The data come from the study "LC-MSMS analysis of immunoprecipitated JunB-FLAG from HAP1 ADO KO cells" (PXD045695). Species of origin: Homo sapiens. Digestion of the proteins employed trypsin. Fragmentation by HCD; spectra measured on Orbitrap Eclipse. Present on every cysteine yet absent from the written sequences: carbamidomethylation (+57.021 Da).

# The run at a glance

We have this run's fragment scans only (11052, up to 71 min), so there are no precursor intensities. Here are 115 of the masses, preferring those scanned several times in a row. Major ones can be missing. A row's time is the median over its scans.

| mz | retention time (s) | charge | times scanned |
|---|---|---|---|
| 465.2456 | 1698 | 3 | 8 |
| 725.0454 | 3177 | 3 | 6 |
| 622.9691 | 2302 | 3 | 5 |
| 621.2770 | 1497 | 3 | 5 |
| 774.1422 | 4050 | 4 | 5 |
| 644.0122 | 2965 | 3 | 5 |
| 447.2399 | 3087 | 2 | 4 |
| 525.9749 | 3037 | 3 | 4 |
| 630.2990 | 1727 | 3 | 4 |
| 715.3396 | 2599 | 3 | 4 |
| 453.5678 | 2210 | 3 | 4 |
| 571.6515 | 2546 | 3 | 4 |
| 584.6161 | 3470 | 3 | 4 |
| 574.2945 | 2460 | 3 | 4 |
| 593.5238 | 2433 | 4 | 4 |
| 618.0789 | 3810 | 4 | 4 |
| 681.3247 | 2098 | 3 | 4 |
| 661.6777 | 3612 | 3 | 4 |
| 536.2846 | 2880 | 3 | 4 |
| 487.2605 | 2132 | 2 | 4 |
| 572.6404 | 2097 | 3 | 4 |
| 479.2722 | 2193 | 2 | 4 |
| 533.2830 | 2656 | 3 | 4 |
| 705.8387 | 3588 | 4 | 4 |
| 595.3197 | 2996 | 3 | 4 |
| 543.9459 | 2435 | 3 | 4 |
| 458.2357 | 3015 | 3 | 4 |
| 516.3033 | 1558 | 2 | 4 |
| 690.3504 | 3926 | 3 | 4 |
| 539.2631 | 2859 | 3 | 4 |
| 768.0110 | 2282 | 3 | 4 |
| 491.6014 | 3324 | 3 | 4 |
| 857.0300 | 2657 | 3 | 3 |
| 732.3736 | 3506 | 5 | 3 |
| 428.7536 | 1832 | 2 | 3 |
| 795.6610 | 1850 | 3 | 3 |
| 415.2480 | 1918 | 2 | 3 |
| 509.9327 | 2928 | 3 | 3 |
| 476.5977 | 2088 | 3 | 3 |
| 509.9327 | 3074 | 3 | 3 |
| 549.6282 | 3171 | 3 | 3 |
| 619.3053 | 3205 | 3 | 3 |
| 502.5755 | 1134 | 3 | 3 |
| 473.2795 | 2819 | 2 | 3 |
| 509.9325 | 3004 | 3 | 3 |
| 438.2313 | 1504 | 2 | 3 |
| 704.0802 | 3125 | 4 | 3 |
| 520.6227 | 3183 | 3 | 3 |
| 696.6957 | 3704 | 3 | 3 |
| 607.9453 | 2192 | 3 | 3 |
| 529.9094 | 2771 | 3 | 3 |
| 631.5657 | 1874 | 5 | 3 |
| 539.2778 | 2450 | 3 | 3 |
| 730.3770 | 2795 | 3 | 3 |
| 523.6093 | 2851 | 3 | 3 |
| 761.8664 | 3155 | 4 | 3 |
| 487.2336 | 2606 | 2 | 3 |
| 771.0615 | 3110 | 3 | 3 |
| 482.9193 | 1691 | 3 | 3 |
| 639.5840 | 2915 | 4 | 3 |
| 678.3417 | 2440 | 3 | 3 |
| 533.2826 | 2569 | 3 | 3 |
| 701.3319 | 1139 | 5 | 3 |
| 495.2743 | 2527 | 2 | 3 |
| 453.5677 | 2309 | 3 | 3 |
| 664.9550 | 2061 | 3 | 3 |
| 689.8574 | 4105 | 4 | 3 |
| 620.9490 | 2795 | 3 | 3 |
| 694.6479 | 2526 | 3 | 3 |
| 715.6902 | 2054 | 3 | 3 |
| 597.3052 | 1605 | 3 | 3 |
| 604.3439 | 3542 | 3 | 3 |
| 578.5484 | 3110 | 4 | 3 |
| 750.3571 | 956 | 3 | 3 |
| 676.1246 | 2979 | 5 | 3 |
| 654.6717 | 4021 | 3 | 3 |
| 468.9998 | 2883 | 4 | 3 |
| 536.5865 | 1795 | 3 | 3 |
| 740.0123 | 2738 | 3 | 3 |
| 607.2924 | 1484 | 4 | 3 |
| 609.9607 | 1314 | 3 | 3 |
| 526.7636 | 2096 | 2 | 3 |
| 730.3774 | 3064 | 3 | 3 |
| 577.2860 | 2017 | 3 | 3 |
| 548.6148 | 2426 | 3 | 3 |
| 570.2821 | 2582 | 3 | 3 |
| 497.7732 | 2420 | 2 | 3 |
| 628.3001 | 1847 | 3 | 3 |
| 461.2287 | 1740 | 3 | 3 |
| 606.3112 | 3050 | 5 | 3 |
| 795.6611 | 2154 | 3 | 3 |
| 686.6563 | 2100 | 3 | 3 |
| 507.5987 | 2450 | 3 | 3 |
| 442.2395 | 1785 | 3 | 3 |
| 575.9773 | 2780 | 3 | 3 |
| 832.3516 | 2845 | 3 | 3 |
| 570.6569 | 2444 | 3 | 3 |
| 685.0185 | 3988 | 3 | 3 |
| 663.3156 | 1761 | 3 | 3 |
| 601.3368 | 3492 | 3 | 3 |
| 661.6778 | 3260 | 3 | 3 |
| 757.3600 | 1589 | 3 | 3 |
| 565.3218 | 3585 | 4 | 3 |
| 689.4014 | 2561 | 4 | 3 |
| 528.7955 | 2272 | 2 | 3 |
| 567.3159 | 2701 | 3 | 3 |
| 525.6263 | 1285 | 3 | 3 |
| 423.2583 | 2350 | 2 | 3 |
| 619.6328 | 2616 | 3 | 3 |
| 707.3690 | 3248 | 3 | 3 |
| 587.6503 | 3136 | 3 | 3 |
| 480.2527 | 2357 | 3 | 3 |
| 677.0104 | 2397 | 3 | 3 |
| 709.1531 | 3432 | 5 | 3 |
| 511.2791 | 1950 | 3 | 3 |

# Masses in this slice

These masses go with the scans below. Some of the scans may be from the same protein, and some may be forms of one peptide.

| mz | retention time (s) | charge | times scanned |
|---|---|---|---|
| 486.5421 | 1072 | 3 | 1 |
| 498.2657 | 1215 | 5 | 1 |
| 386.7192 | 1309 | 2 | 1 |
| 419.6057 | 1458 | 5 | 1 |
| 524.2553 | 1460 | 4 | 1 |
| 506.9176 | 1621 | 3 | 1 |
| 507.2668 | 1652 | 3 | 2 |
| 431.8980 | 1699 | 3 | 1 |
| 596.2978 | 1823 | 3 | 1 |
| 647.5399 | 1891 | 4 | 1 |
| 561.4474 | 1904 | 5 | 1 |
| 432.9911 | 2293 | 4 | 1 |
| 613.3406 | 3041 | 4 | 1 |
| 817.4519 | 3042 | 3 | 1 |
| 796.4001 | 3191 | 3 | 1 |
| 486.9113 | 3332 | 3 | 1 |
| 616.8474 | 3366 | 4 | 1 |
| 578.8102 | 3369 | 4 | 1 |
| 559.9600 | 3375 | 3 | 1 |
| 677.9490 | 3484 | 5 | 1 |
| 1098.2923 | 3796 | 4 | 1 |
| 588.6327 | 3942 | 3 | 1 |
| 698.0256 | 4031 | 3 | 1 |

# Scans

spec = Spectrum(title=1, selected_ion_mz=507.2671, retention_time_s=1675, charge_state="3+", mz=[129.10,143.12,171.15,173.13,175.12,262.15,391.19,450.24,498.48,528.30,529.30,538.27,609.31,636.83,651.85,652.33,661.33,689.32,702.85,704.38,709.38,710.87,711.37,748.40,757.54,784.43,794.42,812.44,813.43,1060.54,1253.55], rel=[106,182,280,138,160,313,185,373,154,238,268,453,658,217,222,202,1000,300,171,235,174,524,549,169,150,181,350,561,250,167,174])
Annotation: 175.12 y1 | 262.15 y2 | 391.19 y3 | 538.27 y4 | 609.31 y5 | 661.33 y12^2 | 710.87 y13^2 | 812.44 b8 | 652.33 y12-H2O^2 | 794.42 b8-H2O | 171.15 a2 | 711.37 y13^2 13C
Plausible peptides: {"VVSRPDGTVAFESR": "near certain, 99%"}

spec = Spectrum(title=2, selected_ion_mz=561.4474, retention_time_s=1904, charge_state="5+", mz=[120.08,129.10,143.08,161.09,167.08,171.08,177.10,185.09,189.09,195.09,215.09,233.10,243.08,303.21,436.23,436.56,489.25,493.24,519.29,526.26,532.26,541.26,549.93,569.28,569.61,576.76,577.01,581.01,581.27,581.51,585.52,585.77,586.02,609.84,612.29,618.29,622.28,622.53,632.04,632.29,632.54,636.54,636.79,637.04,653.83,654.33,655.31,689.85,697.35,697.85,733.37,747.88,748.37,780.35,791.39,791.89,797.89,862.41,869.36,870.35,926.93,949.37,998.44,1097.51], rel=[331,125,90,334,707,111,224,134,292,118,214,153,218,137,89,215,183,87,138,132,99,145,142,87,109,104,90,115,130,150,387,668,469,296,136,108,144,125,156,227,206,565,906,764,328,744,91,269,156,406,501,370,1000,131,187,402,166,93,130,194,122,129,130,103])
Annotation: 303.21 y2 | 519.29 y4 | 609.84 y9^2 | 689.85 y10^2 | 733.37 y11^2 | 489.25 y11^3 | 797.89 y12^2 | 532.26 y12^3 | 862.41 y13^2 | 926.93 y14^2 | 618.29 y14^3 | 780.35 y18^3 | 243.08 b2-H2O | 233.10 a2 | 120.08 imm. F
Plausible peptides: {"EMGFGHYEEEESCWEKQKSEKR": "very likely, 90%"}

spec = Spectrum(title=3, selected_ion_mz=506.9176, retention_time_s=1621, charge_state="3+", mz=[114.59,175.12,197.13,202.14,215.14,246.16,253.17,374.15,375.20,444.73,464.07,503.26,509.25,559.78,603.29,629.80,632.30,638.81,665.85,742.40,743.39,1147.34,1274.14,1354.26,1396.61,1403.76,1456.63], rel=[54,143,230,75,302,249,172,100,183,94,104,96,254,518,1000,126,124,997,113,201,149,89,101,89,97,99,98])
Annotation: 175.12 y1 | 246.16 y2 | 375.20 y3 | 444.73 y7^2 | 509.25 y8^2 | 559.78 y9^2 | 603.29 y10^2 | 638.81 y11^2 | 629.80 y11-H2O^2 | 215.14 a2
Plausible peptides: {"ELASTERELDEAR": "near certain, 99%"}

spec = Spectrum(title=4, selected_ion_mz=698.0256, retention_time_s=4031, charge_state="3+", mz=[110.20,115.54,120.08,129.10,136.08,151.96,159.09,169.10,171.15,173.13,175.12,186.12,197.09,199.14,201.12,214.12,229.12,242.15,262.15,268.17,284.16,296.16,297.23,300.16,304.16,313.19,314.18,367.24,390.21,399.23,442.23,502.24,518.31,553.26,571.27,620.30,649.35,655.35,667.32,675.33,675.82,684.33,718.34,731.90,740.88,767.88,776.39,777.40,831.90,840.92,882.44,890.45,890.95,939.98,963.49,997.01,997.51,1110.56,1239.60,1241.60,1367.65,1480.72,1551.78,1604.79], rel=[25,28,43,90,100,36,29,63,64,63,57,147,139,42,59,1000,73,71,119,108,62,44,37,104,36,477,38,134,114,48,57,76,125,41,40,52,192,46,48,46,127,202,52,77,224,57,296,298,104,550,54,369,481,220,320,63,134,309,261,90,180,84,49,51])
Annotation: 175.12 y1 | 262.15 y2 | 390.21 y3 | 518.31 y4 | 649.35 y5 | 777.40 y6 | 963.49 y7 | 1110.56 y8 | 1239.60 y9 | 620.30 y9^2 | 1367.65 y10 | 684.33 y10^2 | 1480.72 y11 | 740.88 y11^2 | 1551.78 y12 | 776.39 y12^2 | 840.92 y13^2 | 890.45 y14^2 | 939.98 y15^2 | 997.01 y16^2 | 214.12 b2 | 313.19 b3 | 675.33 y10-H2O^2 | 675.82 y10-NH3^2 | 767.88 y12-NH3^2 | 831.90 y13-H2O^2 | 197.09 b2-NH3 | 296.16 b3-NH3 | 186.12 a2 | 171.15 internal VV-CO | 199.14 internal VV | 201.12 internal VE-CO | 229.12 internal VE | 242.15 internal LQ | 300.16 internal VEA | 442.23 internal NVVE | 120.08 imm. F | 159.09 imm. W | 890.95 y14^2 13C | 997.51 y16^2 13C
Plausible peptides: {"VNVVEALQEFWQMKQSR": "near certain, 99%"}

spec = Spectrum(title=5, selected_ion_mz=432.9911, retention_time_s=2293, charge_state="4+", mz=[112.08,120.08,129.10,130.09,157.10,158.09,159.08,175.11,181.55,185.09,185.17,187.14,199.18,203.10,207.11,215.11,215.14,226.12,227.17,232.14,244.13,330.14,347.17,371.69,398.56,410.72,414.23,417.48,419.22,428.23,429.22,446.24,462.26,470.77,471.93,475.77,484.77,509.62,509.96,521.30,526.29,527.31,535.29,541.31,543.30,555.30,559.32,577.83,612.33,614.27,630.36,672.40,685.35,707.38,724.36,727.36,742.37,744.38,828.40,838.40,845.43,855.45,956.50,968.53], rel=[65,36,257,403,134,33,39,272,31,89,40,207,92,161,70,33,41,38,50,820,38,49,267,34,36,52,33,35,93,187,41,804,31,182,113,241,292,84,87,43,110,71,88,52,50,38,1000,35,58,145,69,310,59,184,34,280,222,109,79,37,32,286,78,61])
Annotation: 232.14 y2 | 347.17 y3 | 446.24 y4 | 559.32 y5 | 672.40 y6 | 707.38 y13^2 | 471.93 y13^3 | 509.62 y14^3 | 543.30 y15^3 | 203.10 b2 | 158.09 y1-NH3 | 215.11 y2-NH3 | 330.14 y3-NH3 | 428.23 y4-H2O | 541.31 y5-H2O | 185.09 b2-H2O | 175.11 a2 | 187.14 internal TL-CO | 199.18 internal LI-CO | 215.14 internal TL | 227.17 internal LI | 244.13 internal DK | 685.35 internal PRGMDK | 509.96 y14^3 13C
Plausible peptides: {"TTLGPRGMDKLIVDGR": "near certain, 99%"}

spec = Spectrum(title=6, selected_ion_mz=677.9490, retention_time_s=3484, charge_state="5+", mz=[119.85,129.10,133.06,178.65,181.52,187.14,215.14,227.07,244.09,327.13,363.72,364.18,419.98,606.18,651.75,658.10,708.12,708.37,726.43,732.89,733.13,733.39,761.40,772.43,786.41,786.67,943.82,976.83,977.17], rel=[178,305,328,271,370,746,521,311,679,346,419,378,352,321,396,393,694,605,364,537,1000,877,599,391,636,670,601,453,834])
Annotation: none made
Plausible peptides: unidentified

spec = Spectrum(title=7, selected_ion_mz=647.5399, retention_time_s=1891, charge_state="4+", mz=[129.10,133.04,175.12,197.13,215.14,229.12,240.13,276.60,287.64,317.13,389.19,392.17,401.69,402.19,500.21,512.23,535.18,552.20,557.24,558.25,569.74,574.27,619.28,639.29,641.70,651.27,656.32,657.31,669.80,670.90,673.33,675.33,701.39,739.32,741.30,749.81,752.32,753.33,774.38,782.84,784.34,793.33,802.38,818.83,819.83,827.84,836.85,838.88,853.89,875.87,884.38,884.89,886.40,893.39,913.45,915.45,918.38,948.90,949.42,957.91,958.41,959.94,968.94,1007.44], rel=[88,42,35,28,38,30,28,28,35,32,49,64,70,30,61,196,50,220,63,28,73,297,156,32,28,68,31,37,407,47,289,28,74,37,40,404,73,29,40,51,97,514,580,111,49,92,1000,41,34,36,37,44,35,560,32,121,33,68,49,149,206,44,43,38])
Annotation: 175.12 y1 | 392.17 y3 | 552.20 y4 | 276.60 y4^2 | 651.27 y5 | 752.32 y6 | 512.23 y8^2 | 569.74 y9^2 | 619.28 y10^2 | 669.80 y11^2 | 749.81 y12^2 | 500.21 y12^3 | 793.33 y13^2 | 836.85 y14^2 | 893.39 y15^2 | 957.91 y16^2 | 1007.44 y17^2 | 389.19 b3 | 574.27 b5 | 287.64 b5^2 | 673.33 b6 | 802.38 b7 | 401.69 b7^2 | 915.45 b8 | 968.94 b17^2 | 535.18 y4-NH3 | 741.30 y12-NH3^2 | 827.84 y14-H2O^2 | 884.38 y15-H2O^2 | 948.90 y16-H2O^2 | 240.13 b2-H2O | 557.24 b5-NH3 | 959.94 b17-H2O^2 | 774.38 a7 | 229.12 internal VE | 317.13 internal MGQ | 133.04 imm. C(cam) | 958.41 y16^2 13C
Plausible peptides: {"KEMGQVEISSCTVDRDTVCGCR": "near certain, 99%"}

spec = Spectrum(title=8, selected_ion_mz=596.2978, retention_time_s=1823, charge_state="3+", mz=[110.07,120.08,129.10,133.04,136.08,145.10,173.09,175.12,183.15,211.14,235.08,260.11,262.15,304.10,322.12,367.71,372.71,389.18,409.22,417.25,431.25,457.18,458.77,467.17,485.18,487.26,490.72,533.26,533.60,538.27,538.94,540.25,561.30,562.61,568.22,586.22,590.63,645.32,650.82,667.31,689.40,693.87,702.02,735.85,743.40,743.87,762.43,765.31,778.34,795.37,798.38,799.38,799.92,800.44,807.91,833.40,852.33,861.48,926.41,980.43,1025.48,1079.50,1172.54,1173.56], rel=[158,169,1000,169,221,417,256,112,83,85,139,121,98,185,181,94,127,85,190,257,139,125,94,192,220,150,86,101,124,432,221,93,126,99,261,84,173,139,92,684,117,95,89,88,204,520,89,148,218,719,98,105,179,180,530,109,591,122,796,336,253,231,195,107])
Annotation: 175.12 y1 | 262.15 y2 | 409.22 y3 | 538.27 y4 | 667.31 y5 | 795.37 y6 | 926.41 y7 | 1025.48 y8 | 1172.54 y9 | 650.82 y10^2 | 743.87 y12^2 | 807.91 y13^2 | 538.94 y13^3 | 173.09 b2 | 487.26 b5 | 762.43 b7 | 861.48 b8 | 431.25 b8^2 | 778.34 y6-NH3 | 389.18 y6-H2O^2 | 799.38 y13-NH3^2 | 372.71 b7-H2O^2 | 798.38 b14-NH3^2 | 145.10 a2 | 590.63 parent-NH3^3 | 260.11 internal MQ | 120.08 imm. F
Plausible peptides: {"TAKGEKFVMQEEFSR": "near certain, 99%"}

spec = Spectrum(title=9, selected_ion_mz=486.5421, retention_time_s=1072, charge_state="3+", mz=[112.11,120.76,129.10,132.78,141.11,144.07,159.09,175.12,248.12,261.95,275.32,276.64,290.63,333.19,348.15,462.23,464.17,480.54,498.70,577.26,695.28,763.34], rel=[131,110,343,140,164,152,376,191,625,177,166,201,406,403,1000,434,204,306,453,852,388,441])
Annotation: 175.12 y1 | 333.19 y3 | 462.23 y4 | 577.26 y5 | 763.34 y6 | 290.63 b6^2 | 695.28 b7 | 348.15 b7^2 | 498.70 b9^2 | 480.54 parent-H2O^3 | 159.09 imm. W
Plausible peptides: {"GGRDHGDWDEASR": "near certain, 99%"}

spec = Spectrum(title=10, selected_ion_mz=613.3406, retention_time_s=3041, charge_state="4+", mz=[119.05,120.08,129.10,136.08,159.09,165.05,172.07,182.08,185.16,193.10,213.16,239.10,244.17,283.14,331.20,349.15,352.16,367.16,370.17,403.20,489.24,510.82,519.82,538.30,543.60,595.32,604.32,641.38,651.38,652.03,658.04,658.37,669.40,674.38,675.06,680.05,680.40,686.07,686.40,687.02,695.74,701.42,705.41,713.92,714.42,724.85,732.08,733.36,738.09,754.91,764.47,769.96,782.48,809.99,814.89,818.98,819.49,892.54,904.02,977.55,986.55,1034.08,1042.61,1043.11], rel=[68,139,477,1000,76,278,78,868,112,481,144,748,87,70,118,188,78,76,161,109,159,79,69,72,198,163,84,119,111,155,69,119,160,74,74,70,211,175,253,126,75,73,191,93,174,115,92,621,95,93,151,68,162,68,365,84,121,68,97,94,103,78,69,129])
Annotation: 182.08 y1 | 239.10 y2 | 367.16 y3 | 669.40 b6 | 782.48 b7 | 519.82 b9^2 | 641.38 b12^2 | 705.41 b13^2 | 818.98 b15^2 | 1042.61 b19^2 | 738.09 b20^3 | 349.15 y3-H2O | 538.30 b5-H2O | 651.38 b6-H2O | 764.47 b7-H2O | 510.82 b9-H2O^2 | 809.99 b15-H2O^2 | 977.55 b18-NH3^2 | 1034.08 b19-NH3^2 | 136.08 imm. Y | 819.49 b15^2 13C | 1043.11 b19^2 13C
Plausible peptides: {"EGIKQLLKQGSVQKVYNGLQGY": "very likely, 90%"}

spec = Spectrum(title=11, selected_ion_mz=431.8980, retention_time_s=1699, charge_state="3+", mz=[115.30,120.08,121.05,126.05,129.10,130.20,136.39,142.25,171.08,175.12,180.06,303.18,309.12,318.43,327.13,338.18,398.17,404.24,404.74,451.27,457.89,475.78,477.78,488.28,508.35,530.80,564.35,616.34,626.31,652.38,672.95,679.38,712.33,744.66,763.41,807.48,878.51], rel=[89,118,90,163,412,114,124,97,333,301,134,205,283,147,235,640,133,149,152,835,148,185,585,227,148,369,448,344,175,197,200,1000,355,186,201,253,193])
Annotation: 175.12 y1 | 338.18 y2 | 451.27 y3 | 564.35 y4 | 679.38 y5 | 807.48 y6 | 404.24 y6^2 | 878.51 y7 | 530.80 y9-NH3^2 | 327.13 b3-H2O | 398.17 b4-H2O | 712.33 b7-H2O | 404.74 y6^2 13C
Plausible peptides: {"ESQAAKDLLYR": "near certain, 99%"}

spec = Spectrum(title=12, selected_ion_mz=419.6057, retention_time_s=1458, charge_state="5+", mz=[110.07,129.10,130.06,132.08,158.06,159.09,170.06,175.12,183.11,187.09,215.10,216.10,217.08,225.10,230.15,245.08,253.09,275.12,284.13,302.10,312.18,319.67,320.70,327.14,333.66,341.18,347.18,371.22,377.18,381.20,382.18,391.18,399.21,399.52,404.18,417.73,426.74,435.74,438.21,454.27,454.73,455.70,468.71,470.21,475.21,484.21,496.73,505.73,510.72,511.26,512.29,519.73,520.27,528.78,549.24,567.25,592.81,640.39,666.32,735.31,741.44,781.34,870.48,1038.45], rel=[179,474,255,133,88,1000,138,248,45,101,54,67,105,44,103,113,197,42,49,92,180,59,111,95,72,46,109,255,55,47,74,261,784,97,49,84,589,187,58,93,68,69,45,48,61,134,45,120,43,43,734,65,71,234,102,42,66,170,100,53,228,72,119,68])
Annotation: 175.12 y1 | 312.18 y2 | 399.21 y3 | 512.29 y4 | 640.39 y5 | 320.70 y5^2 | 741.44 y6 | 371.22 y6^2 | 870.48 y7 | 435.74 y7^2 | 528.78 y8^2 | 592.81 y10^2 | 253.09 b2 | 438.21 b4 | 567.25 b5 | 284.13 b5^2 | 666.32 b6 | 333.66 b6^2 | 781.34 b7 | 391.18 b7^2 | 455.70 b8^2 | 484.21 b9^2 | 1038.45 b10 | 519.73 b10^2 | 381.20 y3-H2O | 426.74 y7-H2O^2 | 520.27 y8-NH3^2 | 549.24 b5-H2O | 275.12 b5-H2O^2 | 475.21 b9-H2O^2 | 510.72 b10-H2O^2 | 225.10 a2 | 215.10 internal VD | 217.08 internal DE-CO | 230.15 internal TK | 245.08 internal DE | 302.10 internal DEG | 110.07 imm. H | 159.09 imm. W
Plausible peptides: {"HDGKEVDEGAWETKISHR": "near certain, 99%"}

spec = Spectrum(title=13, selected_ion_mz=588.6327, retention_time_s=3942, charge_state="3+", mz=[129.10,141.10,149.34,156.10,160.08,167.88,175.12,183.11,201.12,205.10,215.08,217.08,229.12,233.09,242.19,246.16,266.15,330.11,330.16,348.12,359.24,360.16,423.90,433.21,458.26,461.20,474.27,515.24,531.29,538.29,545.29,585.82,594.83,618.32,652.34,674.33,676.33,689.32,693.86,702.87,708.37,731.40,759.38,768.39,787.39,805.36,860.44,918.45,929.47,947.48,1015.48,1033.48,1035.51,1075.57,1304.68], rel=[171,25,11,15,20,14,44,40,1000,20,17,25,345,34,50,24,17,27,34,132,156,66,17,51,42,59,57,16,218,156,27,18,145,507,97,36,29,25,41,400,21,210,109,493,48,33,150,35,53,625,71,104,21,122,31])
Annotation: 175.12 y1 | 246.16 y2 | 359.24 y3 | 474.27 y4 | 531.29 y5 | 266.15 y5^2 | 618.32 y6 | 731.40 y7 | 860.44 y8 | 947.48 y9 | 1075.57 y10 | 538.29 y10^2 | 594.83 y11^2 | 652.34 y12^2 | 702.87 y13^2 | 768.39 y14^2 | 229.12 b2 | 360.16 b3 | 461.20 b4 | 689.32 b6 | 1033.48 b9 | 929.47 y9-H2O | 585.82 y11-H2O^2 | 693.86 y13-H2O^2 | 759.38 y14-H2O^2 | 1015.48 b9-H2O | 201.12 a2 | 433.21 a4 | 205.10 internal MT-CO | 215.08 internal MT-H2O | 217.08 internal TD | 233.09 internal MT | 242.19 internal LK | 330.11 internal MTD-H2O | 330.16 internal TDL | 348.12 internal MTD | 458.26 internal TDLK
Plausible peptides: {"DLMTDLKSEISGDLAR": "near certain, 99%"}

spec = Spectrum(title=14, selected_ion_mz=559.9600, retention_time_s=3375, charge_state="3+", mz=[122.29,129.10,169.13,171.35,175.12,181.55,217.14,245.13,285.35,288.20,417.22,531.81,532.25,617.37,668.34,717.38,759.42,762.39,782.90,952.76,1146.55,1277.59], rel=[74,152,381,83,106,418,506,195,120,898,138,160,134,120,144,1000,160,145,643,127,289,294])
Annotation: 175.12 y1 | 288.20 y2 | 717.38 y12^2 | 782.90 y13^2 | 245.13 b2 | 217.14 a2
Plausible peptides: {"IMVSRSELDMLDIR": "very likely, 90%"}

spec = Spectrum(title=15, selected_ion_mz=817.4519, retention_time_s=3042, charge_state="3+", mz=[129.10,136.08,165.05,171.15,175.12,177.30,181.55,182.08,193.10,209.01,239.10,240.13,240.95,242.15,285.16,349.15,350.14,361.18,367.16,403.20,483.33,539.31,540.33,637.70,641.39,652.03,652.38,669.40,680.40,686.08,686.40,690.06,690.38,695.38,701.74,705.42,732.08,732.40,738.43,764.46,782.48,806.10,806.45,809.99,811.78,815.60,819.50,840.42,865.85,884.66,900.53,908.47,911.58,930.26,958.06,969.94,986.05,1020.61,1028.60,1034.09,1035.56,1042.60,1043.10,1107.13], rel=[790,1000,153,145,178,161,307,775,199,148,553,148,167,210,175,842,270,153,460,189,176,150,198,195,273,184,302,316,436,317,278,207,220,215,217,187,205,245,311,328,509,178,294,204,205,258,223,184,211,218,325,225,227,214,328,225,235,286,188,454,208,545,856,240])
Same neutral mass as scan 10, in a different charge state and at about the same time. Recurring here: scan 10's b6, b7, b12^2, b13^2, b19^2, y1, y2 and y3.
Annotation: 182.08 y1 | 239.10 y2 | 367.16 y3 | 669.40 b6 | 782.48 b7 | 641.39 b12^2 | 705.42 b13^2 | 900.53 b16^2 | 986.05 b18^2 | 1042.60 b19^2 | 349.15 y3-H2O | 350.14 y3-NH3 | 652.38 b6-NH3 | 764.46 b7-H2O | 1020.61 b9-H2O | 809.99 b15-H2O^2 | 1034.09 b19-NH3^2 | 811.78 parent-NH3^3 | 285.16 internal NGL | 483.33 internal IKQL | 136.08 imm. Y | 1043.10 b19^2 13C
Plausible peptides: {"EGIKQLLKQGSVQKVYNGLQGY": "very likely, 90%"}

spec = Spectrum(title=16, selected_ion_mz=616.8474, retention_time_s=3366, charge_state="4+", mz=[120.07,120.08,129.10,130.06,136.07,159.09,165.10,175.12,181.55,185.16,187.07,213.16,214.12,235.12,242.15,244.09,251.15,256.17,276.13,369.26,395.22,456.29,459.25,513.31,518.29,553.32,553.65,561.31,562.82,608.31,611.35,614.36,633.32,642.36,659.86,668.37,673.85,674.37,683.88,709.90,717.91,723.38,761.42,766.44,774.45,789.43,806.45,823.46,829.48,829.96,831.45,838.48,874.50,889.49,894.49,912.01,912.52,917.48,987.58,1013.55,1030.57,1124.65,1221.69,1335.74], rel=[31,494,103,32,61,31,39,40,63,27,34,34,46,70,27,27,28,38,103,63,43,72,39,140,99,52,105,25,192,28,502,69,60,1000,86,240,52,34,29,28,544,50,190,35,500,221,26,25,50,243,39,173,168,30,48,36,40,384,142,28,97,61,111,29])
Annotation: 175.12 y1 | 518.29 y4 | 633.32 y5 | 761.42 y6 | 874.50 y7 | 987.58 y8 | 1124.65 y9 | 562.82 y9^2 | 1221.69 y10 | 611.35 y10^2 | 1335.74 y11 | 668.37 y11^2 | 717.91 y12^2 | 774.45 y13^2 | 838.48 y14^2 | 912.01 y15^2 | 256.17 b2 | 369.26 b3 | 456.29 b4 | 513.31 b5 | 642.36 b6 | 789.43 b7 | 395.22 b7^2 | 917.48 b8 | 459.25 b8^2 | 1030.57 b9 | 659.86 y11-NH3^2 | 829.48 y14-H2O^2 | 829.96 y14-NH3^2 | 120.08 b2-NH3^2 | 1013.55 b9-NH3 | 614.36 a6 | 889.49 a8 | 185.16 internal VL-CO | 187.07 internal GE | 213.16 internal VL | 214.12 internal VN | 235.12 internal PH | 242.15 internal QI | 251.15 internal HL | 276.13 internal FQ
Plausible peptides: {"RVLSGEFQIVNPHLLKDLTER": "near certain, 99%"}

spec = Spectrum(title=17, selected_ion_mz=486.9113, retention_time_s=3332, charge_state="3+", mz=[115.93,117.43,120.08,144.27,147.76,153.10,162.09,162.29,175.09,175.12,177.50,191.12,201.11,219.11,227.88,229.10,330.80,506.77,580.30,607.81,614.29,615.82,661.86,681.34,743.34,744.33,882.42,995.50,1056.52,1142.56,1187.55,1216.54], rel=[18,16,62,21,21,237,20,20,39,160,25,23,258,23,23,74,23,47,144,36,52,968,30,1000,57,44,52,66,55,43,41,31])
Annotation: 175.12 y1 | 614.29 y4 | 743.34 y5 | 506.77 y7^2 | 580.30 y8^2 | 615.82 y9^2 | 681.34 y10^2 | 229.10 b2 | 882.42 y6-NH3 | 995.50 y7-NH3 | 1142.56 y8-NH3 | 201.11 a2 | 120.08 imm. F
Plausible peptides: {"PMAFLREYFER": "near certain, 99%"}

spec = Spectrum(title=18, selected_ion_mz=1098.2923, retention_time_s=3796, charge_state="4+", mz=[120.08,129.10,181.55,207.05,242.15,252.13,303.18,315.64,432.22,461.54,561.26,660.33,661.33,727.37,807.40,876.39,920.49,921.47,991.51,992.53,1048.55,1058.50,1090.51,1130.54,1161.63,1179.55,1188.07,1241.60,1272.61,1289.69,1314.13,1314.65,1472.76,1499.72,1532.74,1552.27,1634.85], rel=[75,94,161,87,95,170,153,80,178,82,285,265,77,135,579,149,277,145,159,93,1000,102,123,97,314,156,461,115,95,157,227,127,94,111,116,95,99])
Annotation: none made
Plausible peptides: unidentified

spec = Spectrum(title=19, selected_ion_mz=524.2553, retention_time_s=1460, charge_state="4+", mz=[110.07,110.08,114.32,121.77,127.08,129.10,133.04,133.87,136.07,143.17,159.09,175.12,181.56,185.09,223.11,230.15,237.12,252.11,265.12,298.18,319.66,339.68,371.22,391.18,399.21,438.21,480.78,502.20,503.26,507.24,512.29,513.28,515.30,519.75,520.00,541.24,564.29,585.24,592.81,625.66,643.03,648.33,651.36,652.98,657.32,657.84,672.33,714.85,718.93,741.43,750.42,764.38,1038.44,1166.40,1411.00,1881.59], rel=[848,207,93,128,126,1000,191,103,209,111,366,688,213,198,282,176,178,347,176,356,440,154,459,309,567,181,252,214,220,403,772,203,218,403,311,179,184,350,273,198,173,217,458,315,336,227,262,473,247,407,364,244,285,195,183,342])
The same neutral mass as scan 12, in a different charge state and at about the same time. The peaks in common include that scan's b7^2, b10, y1, y3, y4, y6, y6^2 and y10^2.
Annotation: 175.12 y1 | 399.21 y3 | 512.29 y4 | 741.43 y6 | 371.22 y6^2 | 564.29 y9^2 | 592.81 y10^2 | 657.32 y11^2 | 714.85 y12^2 | 764.38 y13^2 | 652.98 y17^3 | 438.21 b4 | 391.18 b7^2 | 1038.44 b10 | 648.33 y11-H2O^2 | 519.75 parent-H2O^4 | 520.00 parent-NH3^4 | 230.15 internal TK | 110.07 imm. H | 159.09 imm. W
Plausible peptides: {"HDGKEVDEGAWETKISHR": "near certain, 99%"}

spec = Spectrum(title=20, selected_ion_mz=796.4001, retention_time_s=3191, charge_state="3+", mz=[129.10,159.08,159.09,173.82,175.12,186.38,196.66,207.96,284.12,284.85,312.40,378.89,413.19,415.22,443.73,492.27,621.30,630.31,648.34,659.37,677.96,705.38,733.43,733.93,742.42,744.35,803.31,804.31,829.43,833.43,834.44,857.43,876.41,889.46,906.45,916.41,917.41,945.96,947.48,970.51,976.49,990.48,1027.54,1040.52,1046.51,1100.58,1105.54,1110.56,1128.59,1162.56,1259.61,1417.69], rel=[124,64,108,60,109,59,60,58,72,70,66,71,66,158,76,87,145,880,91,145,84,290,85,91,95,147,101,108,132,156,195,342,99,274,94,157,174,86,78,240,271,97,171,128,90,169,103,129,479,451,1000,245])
Annotation: 175.12 y1 | 659.37 y5 | 889.46 y7 | 976.49 y8 | 1105.54 y9 | 1162.56 y10 | 1259.61 y11 | 1417.69 y13 | 630.31 b5 | 744.35 b6 | 857.43 b7 | 970.51 b8 | 1027.54 b9 | 1128.59 b10 | 621.30 y11-H2O^2 | 1110.56 b10-H2O | 829.43 a7 | 159.08 internal GT | 284.12 internal PGE
Plausible peptides: {"LMRDNNLLGTPGESTEEELLR": "near certain, 99%"}

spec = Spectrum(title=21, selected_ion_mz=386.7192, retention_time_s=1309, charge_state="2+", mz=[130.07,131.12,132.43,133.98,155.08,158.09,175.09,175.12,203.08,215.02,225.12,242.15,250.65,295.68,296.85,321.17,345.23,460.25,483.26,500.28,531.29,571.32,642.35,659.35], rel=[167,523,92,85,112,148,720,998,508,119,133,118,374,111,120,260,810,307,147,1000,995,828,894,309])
Annotation: 175.12 y1 | 345.23 y3 | 460.25 y4 | 531.29 y5 | 659.35 y6 | 242.15 b2 | 158.09 y1-NH3 | 321.17 y6-H2O^2 | 225.12 b2-NH3
Plausible peptides: {"LQADGLR": "near certain, 99%"}

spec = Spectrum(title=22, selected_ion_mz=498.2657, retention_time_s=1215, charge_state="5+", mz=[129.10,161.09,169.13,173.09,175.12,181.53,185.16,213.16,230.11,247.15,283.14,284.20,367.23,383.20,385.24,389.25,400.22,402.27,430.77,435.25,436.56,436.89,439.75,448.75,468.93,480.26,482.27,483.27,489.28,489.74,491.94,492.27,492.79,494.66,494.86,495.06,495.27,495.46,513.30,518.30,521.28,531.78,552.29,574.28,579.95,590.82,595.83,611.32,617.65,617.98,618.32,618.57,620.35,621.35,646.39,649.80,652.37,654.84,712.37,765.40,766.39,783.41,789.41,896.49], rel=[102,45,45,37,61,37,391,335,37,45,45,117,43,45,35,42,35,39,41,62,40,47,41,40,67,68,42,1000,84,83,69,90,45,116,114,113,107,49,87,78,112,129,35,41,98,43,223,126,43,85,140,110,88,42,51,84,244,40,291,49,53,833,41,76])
Annotation: 175.12 y1 | 518.30 y4 | 646.39 y5 | 430.77 y7^2 | 789.41 y13^2 | 579.95 y14^3 | 617.65 y15^3 | 521.28 b5-NH3 | 620.35 b6-NH3 | 494.66 parent-H2O^5 | 494.86 parent-NH3^5 | 495.06 parent-NH3^5 13C | 617.98 y15^3 13C | 618.32 y15^3 13C2
Plausible peptides: {"QGRPVVICDKEDTETIKNTKR": "very likely, 90%"}
Likely also present: VLATQPGPGR, charge 2, m/z 498.29; its peaks: 213.16 b2 | 284.20 b3 | 385.24 b4 | 483.27 y5 | 513.30 b5 | 611.32 y6 | 712.37 y7 | 783.41 y8 | 896.49 y9

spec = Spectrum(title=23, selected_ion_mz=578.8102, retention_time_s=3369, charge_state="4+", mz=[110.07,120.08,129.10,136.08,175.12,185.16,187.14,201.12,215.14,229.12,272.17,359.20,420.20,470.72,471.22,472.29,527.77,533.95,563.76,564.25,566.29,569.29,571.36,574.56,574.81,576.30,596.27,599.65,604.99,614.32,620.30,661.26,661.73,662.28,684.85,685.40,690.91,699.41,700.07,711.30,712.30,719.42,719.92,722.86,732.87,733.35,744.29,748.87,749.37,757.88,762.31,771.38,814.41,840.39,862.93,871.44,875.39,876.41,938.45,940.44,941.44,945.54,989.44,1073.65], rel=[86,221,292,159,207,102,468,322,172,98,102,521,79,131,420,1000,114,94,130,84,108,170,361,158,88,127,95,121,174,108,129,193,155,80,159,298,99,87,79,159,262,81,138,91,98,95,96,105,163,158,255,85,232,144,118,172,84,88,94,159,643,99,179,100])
Annotation: 175.12 y1 | 272.17 y2 | 359.20 y3 | 472.29 y4 | 571.36 y5 | 685.40 y6 | 945.54 y8 | 1073.65 y9 | 719.42 y12^2 | 661.26 b5 | 762.31 b6 | 875.39 b7 | 989.44 b8 | 563.76 b9^2 | 620.30 b10^2 | 757.88 b12^2 | 814.41 b13^2 | 871.44 b14^2 | 614.32 b15^3 | 744.29 b6-H2O | 748.87 b12-H2O^2 | 749.37 b12-NH3^2 | 862.93 b14-NH3^2 | 574.56 parent-NH3^4 | 187.14 internal TL-CO | 201.12 internal LS | 215.14 internal TL | 110.07 imm. H | 120.08 imm. F | 574.81 parent-NH3^4 13C | 719.92 y12^2 13C
Plausible peptides: {"REMEDTLNHLKFLNVLSPR": "near certain, 99%"}

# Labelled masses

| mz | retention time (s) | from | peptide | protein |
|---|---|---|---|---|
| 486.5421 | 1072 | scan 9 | GGRDHGDWDEASR | CREG1 |
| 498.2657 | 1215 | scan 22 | QGRPVVICDKEDTETIKNTKR | GFPT1 |
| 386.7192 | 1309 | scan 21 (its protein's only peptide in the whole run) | LQADGLR | SLC25A29 (or a close relative) (rests on one peptide) |
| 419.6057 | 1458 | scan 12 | HDGKEVDEGAWETKISHR | MTDH |
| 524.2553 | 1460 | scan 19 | HDGKEVDEGAWETKISHR | MTDH |
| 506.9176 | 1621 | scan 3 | ELASTERELDEAR | LIX1L |
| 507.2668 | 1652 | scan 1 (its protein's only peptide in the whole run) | VVSRPDGTVAFESR | SBNO2 (rests on one peptide) |
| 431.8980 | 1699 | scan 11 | ESQAAKDLLYR | SNX6 |
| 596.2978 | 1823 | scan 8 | TAKGEKFVMQEEFSR | PDIA3 |
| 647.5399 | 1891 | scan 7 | KEMGQVEISSCTVDRDTVCGCR | TNFRSF1A |
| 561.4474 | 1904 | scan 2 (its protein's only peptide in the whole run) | EMGFGHYEEEESCWEKQKSEKR | PPIL4 (rests on one peptide) |
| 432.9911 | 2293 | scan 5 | TTLGPRGMDKLIVDGR | CCT7 |
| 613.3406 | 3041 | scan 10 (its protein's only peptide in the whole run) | EGIKQLLKQGSVQKVYNGLQGY | DNAJB11 (rests on one peptide) |
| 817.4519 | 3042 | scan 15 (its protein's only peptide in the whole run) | EGIKQLLKQGSVQKVYNGLQGY | DNAJB11 (rests on one peptide) |
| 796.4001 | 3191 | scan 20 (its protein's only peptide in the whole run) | LMRDNNLLGTPGESTEEELLR | RLIM (rests on one peptide) |
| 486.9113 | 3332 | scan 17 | PMAFLREYFER | PRKAR1A |
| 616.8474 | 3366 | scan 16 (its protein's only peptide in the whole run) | RVLSGEFQIVNPHLLKDLTER | RRM1 (rests on one peptide) |
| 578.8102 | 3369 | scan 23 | REMEDTLNHLKFLNVLSPR | IGFBP3 |
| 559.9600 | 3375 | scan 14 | IMVSRSELDMLDIR | ANXA6 |
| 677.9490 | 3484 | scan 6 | unassigned | - |
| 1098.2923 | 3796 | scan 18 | unassigned | - |
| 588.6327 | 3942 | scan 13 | DLMTDLKSEISGDLAR | ANXA6 |
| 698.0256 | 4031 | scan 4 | VNVVEALQEFWQMKQSR | LIX1L |

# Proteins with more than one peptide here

- Scans 3 and 4: 2 peptides of LIX1-like protein (LIX1L, Q8IVB5). These scans cover residues 98-114 and 294-306 of its 337 residues.
- Scans 13 and 14: 2 peptides of Annexin A6 (ANXA6, P08133). These scans cover residues 277-290 and 412-427 of its 673 residues.